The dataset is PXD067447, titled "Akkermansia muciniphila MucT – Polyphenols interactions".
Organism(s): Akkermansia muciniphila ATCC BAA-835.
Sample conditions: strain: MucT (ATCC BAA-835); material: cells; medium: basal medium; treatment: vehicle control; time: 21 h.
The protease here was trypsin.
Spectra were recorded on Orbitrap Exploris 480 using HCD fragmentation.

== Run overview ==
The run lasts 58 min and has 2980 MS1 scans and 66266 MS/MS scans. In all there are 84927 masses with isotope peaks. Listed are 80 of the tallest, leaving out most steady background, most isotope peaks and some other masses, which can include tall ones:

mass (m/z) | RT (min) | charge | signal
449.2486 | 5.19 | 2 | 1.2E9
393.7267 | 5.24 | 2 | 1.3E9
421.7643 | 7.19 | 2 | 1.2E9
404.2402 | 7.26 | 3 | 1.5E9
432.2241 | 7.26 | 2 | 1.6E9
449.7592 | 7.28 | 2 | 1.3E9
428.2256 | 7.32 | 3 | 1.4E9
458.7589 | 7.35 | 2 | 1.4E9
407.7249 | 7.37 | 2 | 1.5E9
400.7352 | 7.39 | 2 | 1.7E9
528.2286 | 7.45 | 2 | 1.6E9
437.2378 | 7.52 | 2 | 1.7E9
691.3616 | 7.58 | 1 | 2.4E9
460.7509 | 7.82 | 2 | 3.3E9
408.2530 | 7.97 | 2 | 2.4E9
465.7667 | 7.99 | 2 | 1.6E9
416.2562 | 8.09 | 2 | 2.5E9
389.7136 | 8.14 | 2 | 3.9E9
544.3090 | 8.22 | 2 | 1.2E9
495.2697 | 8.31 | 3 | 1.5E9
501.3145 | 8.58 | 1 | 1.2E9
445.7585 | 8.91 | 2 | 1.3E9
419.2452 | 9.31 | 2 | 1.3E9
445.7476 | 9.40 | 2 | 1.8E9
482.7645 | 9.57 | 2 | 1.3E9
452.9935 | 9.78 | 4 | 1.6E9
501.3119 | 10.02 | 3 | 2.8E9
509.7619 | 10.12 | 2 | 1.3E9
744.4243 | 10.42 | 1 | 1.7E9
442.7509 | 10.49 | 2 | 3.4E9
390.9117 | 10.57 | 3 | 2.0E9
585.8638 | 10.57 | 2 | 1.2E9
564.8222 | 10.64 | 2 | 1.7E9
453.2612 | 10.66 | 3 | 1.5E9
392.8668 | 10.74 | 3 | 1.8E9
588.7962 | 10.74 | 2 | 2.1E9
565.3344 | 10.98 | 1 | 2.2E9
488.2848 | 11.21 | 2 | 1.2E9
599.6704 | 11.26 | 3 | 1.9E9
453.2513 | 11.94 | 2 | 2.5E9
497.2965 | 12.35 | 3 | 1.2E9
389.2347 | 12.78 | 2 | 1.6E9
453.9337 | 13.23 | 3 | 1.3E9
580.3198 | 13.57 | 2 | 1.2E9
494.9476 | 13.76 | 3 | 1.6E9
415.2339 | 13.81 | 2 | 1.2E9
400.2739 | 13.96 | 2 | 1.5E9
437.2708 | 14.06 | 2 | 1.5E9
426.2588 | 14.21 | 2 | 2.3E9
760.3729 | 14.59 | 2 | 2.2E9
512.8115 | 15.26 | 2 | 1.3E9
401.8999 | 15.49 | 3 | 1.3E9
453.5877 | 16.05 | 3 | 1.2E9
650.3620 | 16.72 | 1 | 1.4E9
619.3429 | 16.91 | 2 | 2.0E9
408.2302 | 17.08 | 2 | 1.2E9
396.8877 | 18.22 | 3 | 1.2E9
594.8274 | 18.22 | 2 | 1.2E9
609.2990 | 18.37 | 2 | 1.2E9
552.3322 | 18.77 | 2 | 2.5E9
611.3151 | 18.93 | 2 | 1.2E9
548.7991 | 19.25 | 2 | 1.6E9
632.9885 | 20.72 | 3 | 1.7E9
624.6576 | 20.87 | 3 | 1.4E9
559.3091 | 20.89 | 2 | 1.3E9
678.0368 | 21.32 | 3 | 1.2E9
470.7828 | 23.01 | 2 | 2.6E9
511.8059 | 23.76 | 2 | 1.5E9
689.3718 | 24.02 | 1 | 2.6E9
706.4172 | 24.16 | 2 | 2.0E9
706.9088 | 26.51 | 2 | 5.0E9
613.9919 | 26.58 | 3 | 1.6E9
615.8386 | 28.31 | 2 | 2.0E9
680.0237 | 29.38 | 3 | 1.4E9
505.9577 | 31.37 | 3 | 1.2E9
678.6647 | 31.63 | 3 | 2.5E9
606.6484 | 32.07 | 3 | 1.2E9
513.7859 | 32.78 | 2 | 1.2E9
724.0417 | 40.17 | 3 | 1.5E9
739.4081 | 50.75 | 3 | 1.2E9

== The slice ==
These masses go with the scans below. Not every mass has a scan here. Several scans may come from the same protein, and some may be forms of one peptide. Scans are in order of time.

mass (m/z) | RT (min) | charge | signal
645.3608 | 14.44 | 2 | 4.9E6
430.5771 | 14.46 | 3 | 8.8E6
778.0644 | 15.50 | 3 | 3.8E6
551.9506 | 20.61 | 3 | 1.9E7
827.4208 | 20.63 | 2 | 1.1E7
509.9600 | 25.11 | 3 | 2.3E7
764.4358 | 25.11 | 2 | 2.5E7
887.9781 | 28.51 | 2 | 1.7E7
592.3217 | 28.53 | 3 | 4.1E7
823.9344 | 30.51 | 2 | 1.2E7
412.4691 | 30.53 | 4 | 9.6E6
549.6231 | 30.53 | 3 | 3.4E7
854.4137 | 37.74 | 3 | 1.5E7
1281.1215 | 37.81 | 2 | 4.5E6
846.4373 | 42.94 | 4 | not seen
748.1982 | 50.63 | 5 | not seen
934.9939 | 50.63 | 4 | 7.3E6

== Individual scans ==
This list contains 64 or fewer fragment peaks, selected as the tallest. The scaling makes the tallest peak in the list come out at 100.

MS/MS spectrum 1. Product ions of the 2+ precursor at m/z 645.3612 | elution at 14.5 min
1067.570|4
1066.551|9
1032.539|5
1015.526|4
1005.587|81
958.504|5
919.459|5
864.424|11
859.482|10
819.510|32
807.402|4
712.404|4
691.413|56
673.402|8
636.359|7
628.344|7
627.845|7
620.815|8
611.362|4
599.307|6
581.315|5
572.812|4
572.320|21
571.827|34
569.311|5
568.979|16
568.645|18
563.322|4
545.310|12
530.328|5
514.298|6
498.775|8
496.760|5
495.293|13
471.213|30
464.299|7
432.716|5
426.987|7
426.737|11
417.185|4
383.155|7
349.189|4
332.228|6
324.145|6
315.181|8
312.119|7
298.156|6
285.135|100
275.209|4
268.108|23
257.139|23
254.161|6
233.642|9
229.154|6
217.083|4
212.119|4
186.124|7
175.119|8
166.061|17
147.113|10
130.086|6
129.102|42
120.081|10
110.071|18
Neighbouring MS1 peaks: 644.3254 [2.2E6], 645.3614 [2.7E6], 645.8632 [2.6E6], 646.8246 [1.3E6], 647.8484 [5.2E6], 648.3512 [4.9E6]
Match: FHWKPVYGKK
Certainty: 99%
Protein: Catalase (Amuc_2070, B2UPA8)
Annotation:
| m/z | ion |
|---|---|
| 285.135 | b2 |
| 1005.587 | y8 |
| 691.413 | y6 |
| 129.102 | y1-H2O |
| 571.827 | y9 2+ |
| 819.510 | y7 |
| 471.213 | b3 |
| 257.139 | a2 |
| 110.071 | imm(H) |
| 495.293 | y4 |
| 545.310 | int(PVYGK) |
| 147.113 | y1 |
| 120.081 | imm(F) |
| 315.181 | int(WK) |
| 186.124 | int(GK) |
| 636.359 | precursor-H2O 2+ |
| 332.228 | y3 |
| 324.145 | int(HW) |
| 599.307 | b4 |
| 130.086 | y1-NH3 |
| 958.504 | b7 |
| 1015.526 | b8 |
| 349.189 | int(YGK) |
| 275.209 | y2 |

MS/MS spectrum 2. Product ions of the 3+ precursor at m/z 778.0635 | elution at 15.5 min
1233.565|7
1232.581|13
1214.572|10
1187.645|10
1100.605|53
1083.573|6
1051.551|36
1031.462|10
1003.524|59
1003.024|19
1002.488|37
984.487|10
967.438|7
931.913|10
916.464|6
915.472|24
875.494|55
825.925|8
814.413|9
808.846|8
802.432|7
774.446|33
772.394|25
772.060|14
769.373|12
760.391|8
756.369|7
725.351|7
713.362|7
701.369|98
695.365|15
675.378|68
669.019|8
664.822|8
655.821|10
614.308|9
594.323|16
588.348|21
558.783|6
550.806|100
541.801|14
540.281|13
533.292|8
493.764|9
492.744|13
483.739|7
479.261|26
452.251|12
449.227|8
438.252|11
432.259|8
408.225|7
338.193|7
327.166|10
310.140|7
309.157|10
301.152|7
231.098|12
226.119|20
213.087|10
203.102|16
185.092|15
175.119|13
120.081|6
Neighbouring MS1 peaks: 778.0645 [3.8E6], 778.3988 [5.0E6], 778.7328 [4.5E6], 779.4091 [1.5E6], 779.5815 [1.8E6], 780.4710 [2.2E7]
Match: ETPPEKGGFTTSPQTVSGVKER
Certainty: 99%
Protein: Catalase (Amuc_2070, B2UPA8)
Annotation:
| m/z | ion |
|---|---|
| 550.806 | y10 2+ |
| 701.369 | y20 3+ |
| 675.378 | y6 |
| 875.494 | y8 |
| 1100.605 | y10 |
| 1051.551 | y20 2+ |
| 774.446 | y7 |
| 772.394 | precursor-NH3 3+ |
| 588.348 | y5 |
| 226.119 | int(PQ) |
| 1003.024 | y19 2+ |
| 203.102 | a2 |
| 594.323 | y11 2+ |
| 185.092 | int(SP) |
| 695.365 | y13 2+ |
| 772.060 | precursor-H2O 3+ |
| 541.801 | y10-H2O 2+ |
| 175.119 | y1 |
| 1232.581 | b12 |
| 452.251 | int(PPEK) |
| 231.098 | b2 |
| 438.252 | y8 2+ |
| 1214.572 | b12-H2O |
| 1187.645 | y11 |
| 327.166 | int(PQT) |
| 213.087 | b2-H2O |
| 309.157 | int(PQT-H2O) |
| 493.764 | y9-NH3 2+ |
| 825.925 | y16 2+ |
| 669.019 | y19 3+ |
| 760.391 | y14-NH3 2+ |
| 432.259 | y3 |
| 338.193 | y6 2+ |
| 310.140 | b3-H2O |
| 120.081 | imm(F) |
| 1083.573 | y10-NH3 |

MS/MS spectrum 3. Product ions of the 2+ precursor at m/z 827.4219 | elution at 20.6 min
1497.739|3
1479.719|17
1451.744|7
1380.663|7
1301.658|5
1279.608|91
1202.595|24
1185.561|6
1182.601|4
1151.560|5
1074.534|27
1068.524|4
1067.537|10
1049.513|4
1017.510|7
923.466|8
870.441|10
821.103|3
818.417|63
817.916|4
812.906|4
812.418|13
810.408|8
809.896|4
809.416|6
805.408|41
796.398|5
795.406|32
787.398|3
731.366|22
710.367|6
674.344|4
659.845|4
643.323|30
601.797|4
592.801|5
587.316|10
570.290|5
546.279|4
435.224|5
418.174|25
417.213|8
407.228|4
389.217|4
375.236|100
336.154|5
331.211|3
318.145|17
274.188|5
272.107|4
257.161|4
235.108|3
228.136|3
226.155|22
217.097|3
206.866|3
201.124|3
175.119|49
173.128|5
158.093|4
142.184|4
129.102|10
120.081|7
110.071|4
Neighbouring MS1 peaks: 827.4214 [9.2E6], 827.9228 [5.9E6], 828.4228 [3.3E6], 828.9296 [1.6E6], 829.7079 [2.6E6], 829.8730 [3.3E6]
Match: FSTVQGFRGSPDTVR
Certainty: 99%
Protein: Catalase (Amuc_2070, B2UPA8)
Annotation:
| m/z | ion |
|---|---|
| 375.236 | y3 |
| 1279.608 | b12 |
| 818.417 | precursor-H2O 2+ |
| 175.119 | y1 |
| 1074.534 | y10-NH3 |
| 1202.595 | y11-NH3 |
| 731.366 | y7 |
| 1479.719 | b14 |
| 318.145 | b3-H2O |
| 1067.537 | b10 |
| 587.316 | y5 |
| 870.441 | y8-NH3 |
| 417.213 | b4-H2O |
| 923.466 | b8 |
| 120.081 | imm(F) |
| 1017.510 | y9-NH3 |
| 1380.663 | b13 |
| 710.367 | y13 2+ |
| 336.154 | b3 |
| 570.290 | y5-NH3 |
| 435.224 | b4 |
| 173.128 | int(TV-CO) |
| 274.188 | y2 |
| 1301.658 | y12-NH3 |
| 659.845 | y12 2+ |
| 601.797 | y11-NH3 2+ |
| 674.344 | y6 |
| 1049.513 | b10-H2O |
| 546.279 | y10 2+ |
| 158.093 | y1-NH3 |
| 257.161 | y2-NH3 |
| 407.228 | a4 |
| 201.124 | int(TV) |
| 228.136 | int(VQ) |
| 235.108 | b2 |
| 217.097 | b2-H2O |

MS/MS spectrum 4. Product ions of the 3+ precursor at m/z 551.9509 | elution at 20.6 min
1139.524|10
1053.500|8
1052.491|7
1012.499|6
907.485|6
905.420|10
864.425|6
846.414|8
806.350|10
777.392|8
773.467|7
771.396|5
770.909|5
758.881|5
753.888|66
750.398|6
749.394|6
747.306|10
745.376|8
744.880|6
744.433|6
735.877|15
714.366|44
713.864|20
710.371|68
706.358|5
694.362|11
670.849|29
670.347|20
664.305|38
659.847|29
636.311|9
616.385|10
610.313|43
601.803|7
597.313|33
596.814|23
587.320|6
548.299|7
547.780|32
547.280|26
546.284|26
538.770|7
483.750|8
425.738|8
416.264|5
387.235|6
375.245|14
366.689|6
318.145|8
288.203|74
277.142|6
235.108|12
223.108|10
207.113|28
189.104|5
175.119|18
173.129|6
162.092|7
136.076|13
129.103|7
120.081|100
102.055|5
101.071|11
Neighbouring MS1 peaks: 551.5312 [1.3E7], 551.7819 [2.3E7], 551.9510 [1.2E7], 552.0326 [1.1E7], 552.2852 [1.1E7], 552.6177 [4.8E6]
Same neutral mass as scan 3, at another charge and at about the same time. The peaks in common include scan 3's b2, y1, y5, y10 2+, y12 2+ and y13 2+.
Match: FSTVQGFRGSPDTVR
Certainty: 99%
Protein: Catalase (Amuc_2070, B2UPA8)
Annotation:
| m/z | ion |
|---|---|
| 120.081 | imm(F) |
| 710.371 | y13 2+ |
| 753.888 | y14 2+ |
| 610.313 | y11 2+ |
| 659.847 | y12 2+ |
| 207.113 | a2 |
| 546.284 | y10 2+ |
| 175.119 | y1 |
| 235.108 | b2 |
| 101.071 | imm(Q) |
| 318.145 | b3-H2O |
| 745.376 | y14-NH3 2+ |
| 601.803 | y11-NH3 2+ |
| 587.320 | y5 |
| 744.880 | y14-H2O 2+ |

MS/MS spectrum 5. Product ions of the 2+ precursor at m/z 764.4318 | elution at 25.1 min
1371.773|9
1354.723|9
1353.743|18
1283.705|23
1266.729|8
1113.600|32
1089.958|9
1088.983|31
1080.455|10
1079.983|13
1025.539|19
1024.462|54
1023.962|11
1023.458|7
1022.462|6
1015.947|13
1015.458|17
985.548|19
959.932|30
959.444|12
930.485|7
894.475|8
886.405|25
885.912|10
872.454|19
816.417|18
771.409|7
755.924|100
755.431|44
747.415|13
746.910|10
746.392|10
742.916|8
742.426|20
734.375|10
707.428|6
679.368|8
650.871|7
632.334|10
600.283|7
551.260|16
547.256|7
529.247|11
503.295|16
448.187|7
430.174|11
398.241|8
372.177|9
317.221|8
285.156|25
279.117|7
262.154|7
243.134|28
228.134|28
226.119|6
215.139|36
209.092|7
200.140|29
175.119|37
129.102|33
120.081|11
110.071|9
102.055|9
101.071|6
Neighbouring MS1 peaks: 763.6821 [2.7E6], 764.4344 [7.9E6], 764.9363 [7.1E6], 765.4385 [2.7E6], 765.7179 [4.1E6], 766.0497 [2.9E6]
Match: NLGIQLTREQLSR
Certainty: 99%
Protein: Catalase (Amuc_2070, B2UPA8)
Annotation:
| m/z | ion |
|---|---|
| 755.924 | precursor-NH3 2+ |
| 755.431 | precursor-H2O 2+ |
| 175.119 | y1 |
| 215.139 | int(LT) |
| 1113.600 | y9-NH3 |
| 200.140 | a2 |
| 228.134 | b2 |
| 285.156 | b3 |
| 1283.705 | y11-NH3 |
| 985.548 | y8-NH3 |
| 872.454 | y7-NH3 |
| 1353.743 | b12 |
| 503.295 | y4 |
| 632.334 | y5 |
| 102.055 | imm(E) |
| 1266.729 | b11 |
| 398.241 | b4 |
| 262.154 | y2 |
| 771.409 | y6-NH3 |
| 650.871 | y11 2+ |
| 101.071 | imm(Q) |

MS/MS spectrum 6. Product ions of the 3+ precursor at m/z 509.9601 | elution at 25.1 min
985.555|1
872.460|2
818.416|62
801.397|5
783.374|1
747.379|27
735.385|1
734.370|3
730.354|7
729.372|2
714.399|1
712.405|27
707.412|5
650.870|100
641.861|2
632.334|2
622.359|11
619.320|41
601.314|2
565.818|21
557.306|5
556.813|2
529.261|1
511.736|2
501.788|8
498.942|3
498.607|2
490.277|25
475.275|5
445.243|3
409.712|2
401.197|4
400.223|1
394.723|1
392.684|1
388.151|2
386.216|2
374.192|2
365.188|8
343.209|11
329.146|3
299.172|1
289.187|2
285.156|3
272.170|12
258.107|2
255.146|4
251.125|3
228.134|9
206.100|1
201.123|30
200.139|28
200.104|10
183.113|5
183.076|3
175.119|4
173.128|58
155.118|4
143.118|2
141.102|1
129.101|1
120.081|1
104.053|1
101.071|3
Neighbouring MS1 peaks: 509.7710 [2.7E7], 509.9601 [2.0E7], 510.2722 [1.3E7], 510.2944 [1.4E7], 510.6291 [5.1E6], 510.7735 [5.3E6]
Same neutral mass as scan 5, in a different charge state and at about the same time. Recurring here: that scan's b2, b3, y1, y5 and y11 2+.
Match: NLGIQLTREQLSR
Certainty: 99%
Protein: Catalase (Amuc_2070, B2UPA8)
Annotation:
| m/z | ion |
|---|---|
| 650.870 | y11 2+ |
| 200.139 | a2 |
| 565.818 | y9 2+ |
| 622.359 | y10 2+ |
| 228.134 | b2 |
| 501.788 | y8 2+ |
| 707.412 | y12 2+ |
| 557.306 | y9-NH3 2+ |
| 175.119 | y1 |
| 101.071 | imm(Q) |
| 445.243 | y7 2+ |
| 285.156 | b3 |
| 641.861 | y11-H2O 2+ |
| 872.460 | y7-NH3 |
| 556.813 | y9-H2O 2+ |
| 632.334 | y5 |
| 299.172 | int(GIQ) |
| 394.723 | y6 2+ |
Looks chimeric with: SLAQEFAPR (2+), giving b2 201.123, y2 272.170, y3 343.209, y4 490.277, b5 529.261, y5 619.320, y6 747.379, y7 818.416

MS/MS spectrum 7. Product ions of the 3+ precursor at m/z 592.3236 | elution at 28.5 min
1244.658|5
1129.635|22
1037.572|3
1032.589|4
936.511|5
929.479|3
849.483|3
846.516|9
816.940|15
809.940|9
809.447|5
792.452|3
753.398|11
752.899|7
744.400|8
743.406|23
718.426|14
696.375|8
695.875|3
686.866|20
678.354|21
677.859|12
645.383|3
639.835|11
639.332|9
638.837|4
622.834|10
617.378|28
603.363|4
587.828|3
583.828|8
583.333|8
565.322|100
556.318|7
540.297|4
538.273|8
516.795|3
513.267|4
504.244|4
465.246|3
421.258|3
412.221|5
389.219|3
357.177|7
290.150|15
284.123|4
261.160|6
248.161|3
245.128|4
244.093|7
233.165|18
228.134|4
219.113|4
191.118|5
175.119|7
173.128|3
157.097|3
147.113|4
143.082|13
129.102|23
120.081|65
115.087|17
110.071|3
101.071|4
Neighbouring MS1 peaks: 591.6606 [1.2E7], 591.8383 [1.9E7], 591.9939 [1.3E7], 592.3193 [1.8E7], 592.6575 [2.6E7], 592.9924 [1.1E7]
Match: AAFLQDPGEKTPVFVR
Certainty: 99%
Protein: Catalase (Amuc_2070, B2UPA8)
Annotation:
| m/z | ion |
|---|---|
| 565.322 | y10 2+ |
| 120.081 | imm(F) |
| 617.378 | y5 |
| 743.406 | y13 2+ |
| 1129.635 | y10 |
| 678.354 | y12-NH3 2+ |
| 686.866 | y12 2+ |
| 233.165 | int(FL-CO) |
| 115.087 | a2 |
| 816.940 | y14 2+ |
| 290.150 | b3 |
| 718.426 | y6 |
| 143.082 | b2 |
| 677.859 | b13 2+ |
| 622.834 | y11 2+ |
| 846.516 | y7 |
| 244.093 | int(QD) |
| 175.119 | y1 |
| 357.177 | int(LQD) |
| 556.318 | y10-H2O 2+ |
| 261.160 | int(FL) |
| 1244.658 | y11 |
| 412.221 | int(PGEK) |
| 191.118 | int(AF-CO) |
| 284.123 | int(PGE) |
| 504.244 | int(FLQD) |
| 1032.589 | y9 |
| 101.071 | imm(Q) |
| 219.113 | int(AF) |
| 513.267 | int(PGEKT) |
| 389.219 | int(FLQ) |
| 516.795 | y9 2+ |
| 421.258 | y3 |

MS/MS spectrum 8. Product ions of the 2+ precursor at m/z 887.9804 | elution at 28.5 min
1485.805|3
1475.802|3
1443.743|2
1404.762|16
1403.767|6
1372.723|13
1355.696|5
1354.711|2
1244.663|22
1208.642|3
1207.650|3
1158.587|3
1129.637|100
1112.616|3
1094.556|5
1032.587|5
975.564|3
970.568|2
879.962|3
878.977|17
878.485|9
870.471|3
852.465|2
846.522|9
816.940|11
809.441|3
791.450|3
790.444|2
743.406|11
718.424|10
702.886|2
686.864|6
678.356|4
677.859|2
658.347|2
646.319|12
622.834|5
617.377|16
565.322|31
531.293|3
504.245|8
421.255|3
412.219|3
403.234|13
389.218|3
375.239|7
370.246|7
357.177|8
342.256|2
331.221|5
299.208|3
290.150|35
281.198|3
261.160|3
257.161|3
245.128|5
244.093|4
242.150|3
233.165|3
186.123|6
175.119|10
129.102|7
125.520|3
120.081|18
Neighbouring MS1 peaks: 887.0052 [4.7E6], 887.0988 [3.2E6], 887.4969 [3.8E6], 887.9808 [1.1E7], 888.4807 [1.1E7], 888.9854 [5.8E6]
The same neutral mass as scan 7, in a different charge state and at about the same time. The peaks in common include scan 7's y9, y10, y10 2+, y11, y11 2+, y12 2+, y13 2+ and y14 2+.
Match: AAFLQDPGEKTPVFVR
Certainty: 99%
Protein: Catalase (Amuc_2070, B2UPA8)
Annotation:
| m/z | ion |
|---|---|
| 1129.637 | y10 |
| 290.150 | b3 |
| 565.322 | y10 2+ |
| 1244.663 | y11 |
| 120.081 | imm(F) |
| 878.977 | precursor-H2O 2+ |
| 617.377 | y5 |
| 1372.723 | y12 |
| 403.234 | b4 |
| 646.319 | b6 |
| 816.940 | y14 2+ |
| 743.406 | y13 2+ |
| 718.424 | y6 |
| 175.119 | y1 |
| 846.522 | y7 |
| 357.177 | int(LQD) |
| 504.245 | int(FLQD) |
| 375.239 | a4 |
| 686.864 | y12 2+ |
| 1032.587 | y9 |
| 1355.696 | y12-NH3 |
| 622.834 | y11 2+ |
| 244.093 | int(QD) |
| 678.356 | y12-NH3 2+ |
| 261.160 | int(FL) |
| 1158.587 | b11 |
| 531.293 | b5 |
| 412.219 | int(PGEK) |
| 233.165 | int(FL-CO) |
| 421.255 | y3 |
| 389.218 | int(FLQ) |
| 257.161 | y2-NH3 |
| 242.150 | int(LQ) |
| 1485.805 | y13 |
| 1112.616 | y10-NH3 |
| 975.564 | y8 |
| 1354.711 | b13 |
| 677.859 | b13 2+ |
| 852.465 | y15 2+ |

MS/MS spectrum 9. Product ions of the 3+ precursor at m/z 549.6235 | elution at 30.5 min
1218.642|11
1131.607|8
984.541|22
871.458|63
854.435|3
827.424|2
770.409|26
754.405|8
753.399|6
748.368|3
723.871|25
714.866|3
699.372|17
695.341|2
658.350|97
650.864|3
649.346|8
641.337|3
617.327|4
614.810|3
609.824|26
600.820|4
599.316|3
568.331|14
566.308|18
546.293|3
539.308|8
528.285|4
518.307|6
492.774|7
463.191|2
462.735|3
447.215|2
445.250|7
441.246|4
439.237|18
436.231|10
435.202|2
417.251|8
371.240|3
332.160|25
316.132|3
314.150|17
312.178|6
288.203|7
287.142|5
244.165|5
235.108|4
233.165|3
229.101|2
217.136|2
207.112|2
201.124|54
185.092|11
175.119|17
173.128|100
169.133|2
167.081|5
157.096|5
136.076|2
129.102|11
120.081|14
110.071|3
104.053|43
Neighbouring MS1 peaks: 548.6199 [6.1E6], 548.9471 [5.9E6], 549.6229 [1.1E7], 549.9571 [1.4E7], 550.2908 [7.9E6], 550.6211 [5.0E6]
Match: SLMPSFITAMKQHR
Certainty: 99%
Protein: Catalase (Amuc_2070, B2UPA8)
Annotation:
| m/z | ion |
|---|---|
| 173.128 | a2 |
| 658.350 | y11 2+ |
| 871.458 | y7 |
| 201.124 | b2 |
| 104.053 | imm(M) |
| 609.824 | y10 2+ |
| 770.409 | y6 |
| 723.871 | y12 2+ |
| 332.160 | b3 |
| 984.541 | y8 |
| 566.308 | y9 2+ |
| 439.237 | y11 3+ |
| 699.372 | y5 |
| 314.150 | b3-H2O |
| 175.119 | y1 |
| 568.331 | y4 |
| 120.081 | imm(F) |
| 185.092 | int(PS) |
| 1218.642 | y10 |
| 436.231 | y7 2+ |
| 1131.607 | y9 |
| 649.346 | y11-H2O 2+ |
| 492.774 | y8 2+ |
| 312.178 | y2 |
| 167.081 | int(PS-H2O) |
| 157.096 | int(PS-CO) |
| 600.820 | y10-H2O 2+ |
| 617.327 | int(PSFITA) |
| 235.108 | int(SF) |
| 854.435 | y7-NH3 |
| 316.132 | int(MPS) |
| 110.071 | imm(H) |
| 714.866 | y12-H2O 2+ |
| 546.293 | int(PSFIT) |
| 207.112 | int(SF-CO) |
| 229.101 | int(MP) |

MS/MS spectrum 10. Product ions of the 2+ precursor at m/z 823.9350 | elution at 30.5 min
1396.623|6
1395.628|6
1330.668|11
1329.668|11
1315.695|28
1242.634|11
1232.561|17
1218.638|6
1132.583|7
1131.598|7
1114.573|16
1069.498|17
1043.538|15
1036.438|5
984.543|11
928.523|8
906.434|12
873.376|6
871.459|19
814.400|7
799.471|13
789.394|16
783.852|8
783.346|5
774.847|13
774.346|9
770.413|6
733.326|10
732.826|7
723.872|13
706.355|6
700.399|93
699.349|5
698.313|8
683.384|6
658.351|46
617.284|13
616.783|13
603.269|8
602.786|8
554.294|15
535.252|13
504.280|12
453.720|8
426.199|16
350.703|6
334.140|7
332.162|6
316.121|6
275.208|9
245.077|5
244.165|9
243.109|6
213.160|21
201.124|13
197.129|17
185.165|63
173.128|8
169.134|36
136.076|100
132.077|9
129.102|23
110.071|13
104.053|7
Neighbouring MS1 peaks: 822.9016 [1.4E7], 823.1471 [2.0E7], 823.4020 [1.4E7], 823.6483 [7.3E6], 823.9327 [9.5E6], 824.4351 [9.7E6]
Same neutral mass as scan 9, at another charge and at about the same time. The peaks in common include scan 9's b2, b3, y6, y7, y8, y10, y11 2+ and y12 2+.
Match: SLMPSFITAMKQHR
Certainty: 98%
Protein: Catalase (Amuc_2070, B2UPA8)
Annotation:
| m/z | ion |
|---|---|
| 658.351 | y11 2+ |
| 1315.695 | y11 |
| 871.459 | y7 |
| 1114.573 | y9-NH3 |
| 201.124 | b2 |
| 723.872 | y12 2+ |
| 110.071 | imm(H) |
| 984.543 | y8 |
| 173.128 | a2 |
| 104.053 | imm(M) |
| 770.413 | y6 |
| 1218.638 | y10 |
| 332.162 | b3 |
Looks chimeric with: IVPVSGVEHAEYYYSTYSGAADEVPVNDKK (4+), giving b2 213.160, y2 275.208, y4 504.280, y6 700.399, y7 799.471, y9 1043.538, y12 1242.634, y13 1329.668

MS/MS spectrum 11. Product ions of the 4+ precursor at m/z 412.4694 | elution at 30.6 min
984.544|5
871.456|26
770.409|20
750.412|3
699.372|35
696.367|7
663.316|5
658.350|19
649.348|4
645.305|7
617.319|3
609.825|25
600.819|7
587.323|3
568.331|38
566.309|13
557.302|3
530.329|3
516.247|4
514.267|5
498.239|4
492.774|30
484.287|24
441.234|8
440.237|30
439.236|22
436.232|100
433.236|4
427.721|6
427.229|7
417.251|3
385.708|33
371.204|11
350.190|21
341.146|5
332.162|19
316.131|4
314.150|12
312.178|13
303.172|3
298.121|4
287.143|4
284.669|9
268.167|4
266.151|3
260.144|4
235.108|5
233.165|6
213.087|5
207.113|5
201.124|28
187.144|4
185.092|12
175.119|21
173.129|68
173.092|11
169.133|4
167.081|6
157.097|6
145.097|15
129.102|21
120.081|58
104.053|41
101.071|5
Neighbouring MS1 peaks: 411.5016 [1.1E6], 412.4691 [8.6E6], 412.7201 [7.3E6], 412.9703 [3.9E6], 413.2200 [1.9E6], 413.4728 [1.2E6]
Same neutral mass as scan 9, at another charge and at about the same time. Recurring here: scan 9's y7, y7 2+, y8, y8 2+, y9 2+, y10 2+, y11 2+ and y11 3+.
Match: SLMPSFITAMKQHR
Certainty: 99%
Protein: Catalase (Amuc_2070, B2UPA8)
Annotation:
| m/z | ion |
|---|---|
| 436.232 | y7 2+ |
| 173.129 | a2 |
| 120.081 | imm(F) |
| 104.053 | imm(M) |
| 568.331 | y4 |
| 699.372 | y5 |
| 385.708 | y6 2+ |
| 440.237 | y3 |
| 492.774 | y8 2+ |
| 201.124 | b2 |
| 871.456 | y7 |
| 609.825 | y10 2+ |
| 439.236 | y11 3+ |
| 175.119 | y1 |
| 350.190 | y5 2+ |
| 770.409 | y6 |
| 658.350 | y11 2+ |
| 332.162 | b3 |
| 145.097 | int(TA-CO) |
| 312.178 | y2 |
| 566.309 | y9 2+ |
| 314.150 | b3-H2O |
| 185.092 | int(PS) |
| 173.092 | int(TA) |
| 284.669 | y4 2+ |
| 645.305 | b6-H2O |
| 427.229 | y7-H2O 2+ |
| 600.819 | y10-H2O 2+ |
| 167.081 | int(PS-H2O) |
| 157.097 | int(PS-CO) |
| 427.721 | y7-NH3 2+ |
| 235.108 | int(SF) |
| 101.071 | imm(Q) |
| 984.544 | y8 |
| 207.113 | int(SF-CO) |
| 663.316 | b6 |
| 649.348 | y11-H2O 2+ |
| 298.121 | int(MPS-H2O) |
| 316.131 | int(MPS) |
| 516.247 | b5 |
| 260.144 | int(MK) |
| 498.239 | b5-H2O |
| 557.302 | y9-H2O 2+ |

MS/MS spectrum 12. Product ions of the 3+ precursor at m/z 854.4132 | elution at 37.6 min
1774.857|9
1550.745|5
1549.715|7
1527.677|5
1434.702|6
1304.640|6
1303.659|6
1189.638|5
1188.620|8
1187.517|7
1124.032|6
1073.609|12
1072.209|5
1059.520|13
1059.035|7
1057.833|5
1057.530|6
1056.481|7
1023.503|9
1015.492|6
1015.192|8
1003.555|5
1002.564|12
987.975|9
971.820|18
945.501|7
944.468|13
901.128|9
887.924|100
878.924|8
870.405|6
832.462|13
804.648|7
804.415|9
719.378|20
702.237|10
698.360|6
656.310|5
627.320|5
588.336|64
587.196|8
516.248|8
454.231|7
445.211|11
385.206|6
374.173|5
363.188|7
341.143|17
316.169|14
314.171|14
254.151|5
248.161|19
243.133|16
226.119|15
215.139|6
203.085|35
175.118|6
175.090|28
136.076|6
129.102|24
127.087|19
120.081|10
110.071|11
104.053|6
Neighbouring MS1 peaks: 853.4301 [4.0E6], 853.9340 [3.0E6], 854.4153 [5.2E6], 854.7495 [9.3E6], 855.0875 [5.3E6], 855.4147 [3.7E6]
Match: AMLEAASLPQDMDDAGLLMPKDTK
Certainty: 99%
Protein: Catalase (Amuc_2070, B2UPA8)
Annotation:
| m/z | ion |
|---|---|
| 887.924 | y16 2+ |
| 588.336 | y5 |
| 203.085 | b2 |
| 175.090 | a2 |
| 129.102 | y1-H2O |
| 719.378 | y6 |
| 248.161 | y2 |
| 243.133 | int(LE) |
| 226.119 | int(PQ) |
| 314.171 | int(LEA) |
| 316.169 | b3 |
| 944.468 | y17 2+ |
| 832.462 | y7 |
| 1073.609 | y10 |
| 1002.564 | y9 |
| 445.211 | b4 |
| 702.237 | int(PQDMDD) |
| 1023.503 | y19 2+ |
| 1774.857 | y16 |
| 987.975 | y18 2+ |
| 516.248 | b5 |
| 1188.620 | y11 |
| 878.924 | y16-H2O 2+ |
| 1059.035 | y20 2+ |
| 363.188 | y3 |
| 1549.715 | y14 |
| 454.231 | int(LPQD) |
| 104.053 | imm(M) |
| 1303.659 | y12 |
| 385.206 | int(LEAA) |
| 215.139 | int(LE-CO) |
| 1434.702 | y13 |
| 656.310 | b7-H2O |
| 374.173 | int(MLE) |

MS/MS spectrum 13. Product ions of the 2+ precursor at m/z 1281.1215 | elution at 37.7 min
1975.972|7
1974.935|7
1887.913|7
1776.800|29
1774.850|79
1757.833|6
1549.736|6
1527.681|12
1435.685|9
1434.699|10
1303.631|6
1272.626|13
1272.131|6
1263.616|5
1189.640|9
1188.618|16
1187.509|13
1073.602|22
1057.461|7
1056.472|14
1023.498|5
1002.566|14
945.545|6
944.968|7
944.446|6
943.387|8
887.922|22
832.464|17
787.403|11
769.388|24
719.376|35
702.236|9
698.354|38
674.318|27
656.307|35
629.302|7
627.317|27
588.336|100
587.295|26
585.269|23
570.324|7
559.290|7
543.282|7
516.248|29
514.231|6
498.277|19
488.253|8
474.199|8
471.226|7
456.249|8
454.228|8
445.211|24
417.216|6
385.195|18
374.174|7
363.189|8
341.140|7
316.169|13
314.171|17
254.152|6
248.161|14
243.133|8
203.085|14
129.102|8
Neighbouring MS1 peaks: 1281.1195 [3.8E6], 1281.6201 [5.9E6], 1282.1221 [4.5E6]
The same neutral mass as scan 12, in a different charge state and at about the same time. Shared peaks include scan 12's y7, y9, y10, y13, y14, y16, y16 2+ and y19 2+.
Match: AMLEAASLPQDMDDAGLLMPKDTK
Certainty: 99%
Protein: Catalase (Amuc_2070, B2UPA8)
Annotation:
| m/z | ion |
|---|---|
| 588.336 | y5 |
| 1774.850 | y16 |
| 656.307 | b7-H2O |
| 719.376 | y6 |
| 516.248 | b5 |
| 674.318 | b7 |
| 769.388 | b8-H2O |
| 445.211 | b4 |
| 887.922 | y16 2+ |
| 1073.602 | y10 |
| 314.171 | int(LEA) |
| 832.464 | y7 |
| 203.085 | b2 |
| 248.161 | y2 |
| 1002.566 | y9 |
| 316.169 | b3 |
| 787.403 | b8 |
| 1434.699 | y13 |
| 702.236 | int(PQDMDD) |
| 363.189 | y3 |
| 488.253 | a5 |
| 129.102 | y1-H2O |
| 243.133 | int(LE) |
| 454.228 | int(LPQD) |
| 570.324 | y5-H2O |
| 1887.913 | y17 |
| 374.174 | int(MLE) |
| 945.545 | y8 |
| 1549.736 | y14 |
| 417.216 | a4 |
| 1023.498 | y19 2+ |

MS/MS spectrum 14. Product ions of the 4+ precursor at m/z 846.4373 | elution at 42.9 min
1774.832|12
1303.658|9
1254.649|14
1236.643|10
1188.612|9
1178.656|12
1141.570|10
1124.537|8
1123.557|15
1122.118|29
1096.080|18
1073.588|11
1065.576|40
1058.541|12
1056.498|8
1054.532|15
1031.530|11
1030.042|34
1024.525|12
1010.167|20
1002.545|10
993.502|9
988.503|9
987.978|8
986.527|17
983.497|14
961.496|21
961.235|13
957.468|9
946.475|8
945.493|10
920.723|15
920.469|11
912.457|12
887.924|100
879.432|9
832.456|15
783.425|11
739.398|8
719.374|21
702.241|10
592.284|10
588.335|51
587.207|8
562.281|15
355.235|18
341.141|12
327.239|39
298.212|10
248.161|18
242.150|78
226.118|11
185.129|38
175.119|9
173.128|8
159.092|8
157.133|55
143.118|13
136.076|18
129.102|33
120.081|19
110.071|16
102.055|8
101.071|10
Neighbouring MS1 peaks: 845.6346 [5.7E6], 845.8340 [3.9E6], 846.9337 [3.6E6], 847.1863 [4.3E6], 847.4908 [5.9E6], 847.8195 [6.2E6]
Against scan 13, this peptide measures about 821.49 Da heavier. The peaks in common include scan 13's y2, y5, y6, y7, y10, y16 and y16 2+.
Match: AIGLPGNAKAMLEAASLPQDMDDAGLLMPKDTK
Certainty: 90%
Protein: Catalase (Amuc_2070, B2UPA8)
Annotation:
| m/z | ion |
|---|---|
| 887.924 | y16 2+ |
| 242.150 | b3 |
| 157.133 | a2 |
| 588.335 | y5 |
| 327.239 | a4 |
| 185.129 | b2 |
| 129.102 | y1-H2O |
| 719.374 | y6 |
| 1010.167 | y29 3+ |
| 248.161 | y2 |
| 355.235 | b4 |
| 832.456 | y7 |
| 1774.832 | y16 |
| 1073.588 | y10 |
| 1031.530 | b21-H2O 2+ |
| 226.118 | int(PQ) |
| 592.284 | y16 3+ |
| 101.071 | imm(Q) |
| 702.241 | int(PQDMDD) |
| 1303.658 | y12 |
| 739.398 | b16-H2O 2+ |
| 987.978 | y18 2+ |
| 102.055 | imm(E) |

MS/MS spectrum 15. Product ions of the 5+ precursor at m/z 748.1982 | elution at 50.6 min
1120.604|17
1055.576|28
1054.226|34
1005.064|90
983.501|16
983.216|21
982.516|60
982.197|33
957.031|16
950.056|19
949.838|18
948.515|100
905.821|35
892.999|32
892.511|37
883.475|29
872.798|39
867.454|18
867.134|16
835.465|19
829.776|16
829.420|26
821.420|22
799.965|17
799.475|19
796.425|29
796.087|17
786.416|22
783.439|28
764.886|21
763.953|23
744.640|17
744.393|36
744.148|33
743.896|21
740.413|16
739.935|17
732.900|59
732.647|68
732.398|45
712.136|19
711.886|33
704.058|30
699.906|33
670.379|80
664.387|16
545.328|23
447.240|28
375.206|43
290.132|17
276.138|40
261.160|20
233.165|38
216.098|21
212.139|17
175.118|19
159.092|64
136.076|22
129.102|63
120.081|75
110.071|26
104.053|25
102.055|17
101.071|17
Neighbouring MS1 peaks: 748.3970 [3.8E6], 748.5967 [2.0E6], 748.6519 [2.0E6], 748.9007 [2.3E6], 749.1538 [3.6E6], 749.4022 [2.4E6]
Match: LFWMSQTPVEQEHIINAFSFELGKVTRPYIR
Certainty: 90%
Protein: Catalase (Amuc_2070, B2UPA8)
Annotation:
| m/z | ion |
|---|---|
| 948.515 | y24 3+ |
| 120.081 | imm(F) |
| 159.092 | imm(W) |
| 233.165 | a2 |
| 892.511 | y15 2+ |
| 982.197 | y25 3+ |
| 883.475 | y15-H2O 2+ |
| 447.240 | b3 |
| 783.439 | y13 2+ |
| 110.071 | imm(H) |
| 104.053 | imm(M) |
| 545.328 | y9 2+ |
| 136.076 | imm(Y) |
| 261.160 | b2 |
| 175.118 | y1 |
| 101.071 | imm(Q) |
| 102.055 | imm(E) |
| 739.935 | y12 2+ |

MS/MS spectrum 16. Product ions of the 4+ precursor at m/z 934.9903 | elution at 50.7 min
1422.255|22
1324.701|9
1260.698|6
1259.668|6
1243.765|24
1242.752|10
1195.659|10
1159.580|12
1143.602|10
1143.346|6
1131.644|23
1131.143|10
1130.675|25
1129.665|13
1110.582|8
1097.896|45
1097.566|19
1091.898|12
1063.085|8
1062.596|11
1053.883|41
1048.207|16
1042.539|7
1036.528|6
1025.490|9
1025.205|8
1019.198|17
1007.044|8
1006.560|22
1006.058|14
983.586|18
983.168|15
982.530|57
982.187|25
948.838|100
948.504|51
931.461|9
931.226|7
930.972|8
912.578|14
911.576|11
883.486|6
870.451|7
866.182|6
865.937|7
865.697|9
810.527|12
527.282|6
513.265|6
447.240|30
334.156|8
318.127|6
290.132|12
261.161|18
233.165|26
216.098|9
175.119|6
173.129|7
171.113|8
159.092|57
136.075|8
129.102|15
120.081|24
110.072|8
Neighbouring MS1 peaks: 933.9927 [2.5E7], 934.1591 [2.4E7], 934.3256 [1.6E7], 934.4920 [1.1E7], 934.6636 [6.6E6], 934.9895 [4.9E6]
The same neutral mass as scan 15, at another charge and at about the same time. Recurring here: scan 15's b2, b3, y1, y24 3+ and y25 3+.
Match: LFWMSQTPVEQEHIINAFSFELGKVTRPYIR
Certainty: 90%
Protein: Catalase (Amuc_2070, B2UPA8)
Annotation:
| m/z | ion |
|---|---|
| 948.838 | y24 3+ 13C |
| 159.092 | imm(W) |
| 982.530 | y25 3+ 13C |
| 948.504 | y24 3+ |
| 1097.896 | y28 3+ 13C |
| 1053.883 | y27 3+ |
| 447.240 | b3 |
| 233.165 | a2 |
| 982.187 | y25 3+ |
| 120.081 | imm(F) |
| 1131.644 | y19 2+ 13C |
| 1422.255 | y24 2+ |
| 1006.560 | y17 2+ 13C |
| 1097.566 | y28 3+ |
| 261.161 | b2 |
| 1006.058 | y17 2+ |
| 1159.580 | y29 3+ |
| 1062.596 | y18 2+ |
| 1131.143 | y19 2+ |
| 1195.659 | y20 2+ |
| 110.072 | imm(H) |
| 136.075 | imm(Y) |
| 175.119 | y1 |
| 883.486 | y15-H2O 2+ |
| 1259.668 | y21 2+ |

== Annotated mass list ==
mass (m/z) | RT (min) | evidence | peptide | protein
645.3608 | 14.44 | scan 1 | FHWKPVYGKK | Catalase (B2UPA8)
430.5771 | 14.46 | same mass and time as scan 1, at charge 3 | FHWKPVYGKK | Catalase (B2UPA8)
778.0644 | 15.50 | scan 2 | ETPPEKGGFTTSPQTVSGVKER | Catalase (B2UPA8)
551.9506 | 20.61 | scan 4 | FSTVQGFRGSPDTVR | Catalase (B2UPA8)
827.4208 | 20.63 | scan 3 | FSTVQGFRGSPDTVR | Catalase (B2UPA8)
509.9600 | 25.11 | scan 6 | NLGIQLTREQLSR | Catalase (B2UPA8)
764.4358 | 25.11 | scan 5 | NLGIQLTREQLSR | Catalase (B2UPA8)
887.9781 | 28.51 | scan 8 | AAFLQDPGEKTPVFVR | Catalase (B2UPA8)
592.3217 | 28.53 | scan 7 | AAFLQDPGEKTPVFVR | Catalase (B2UPA8)
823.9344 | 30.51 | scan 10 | SLMPSFITAMKQHR | Catalase (B2UPA8)
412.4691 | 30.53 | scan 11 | SLMPSFITAMKQHR | Catalase (B2UPA8)
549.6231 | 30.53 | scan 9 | SLMPSFITAMKQHR | Catalase (B2UPA8)
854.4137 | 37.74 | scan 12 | AMLEAASLPQDMDDAGLLMPKDTK | Catalase (B2UPA8)
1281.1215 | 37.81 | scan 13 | AMLEAASLPQDMDDAGLLMPKDTK | Catalase (B2UPA8)
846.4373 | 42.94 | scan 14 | AIGLPGNAKAMLEAASLPQDMDDAGLLMPKDTK | Catalase (B2UPA8)
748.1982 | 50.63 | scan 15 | LFWMSQTPVEQEHIINAFSFELGKVTRPYIR | Catalase (B2UPA8)
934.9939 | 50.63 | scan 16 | LFWMSQTPVEQEHIINAFSFELGKVTRPYIR | Catalase (B2UPA8)

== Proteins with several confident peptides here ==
- Scans 1, 2, 3, 4, 5, 6, 7, 8, 9, 10, 11, 12, 13, 14, 15 and 16: 9 peptides of Catalase (Amuc_2070, B2UPA8). These scans cover residues 148-178, 289-298, 470-491, 506-536, 557-569 and 692-738 of its 751 residues.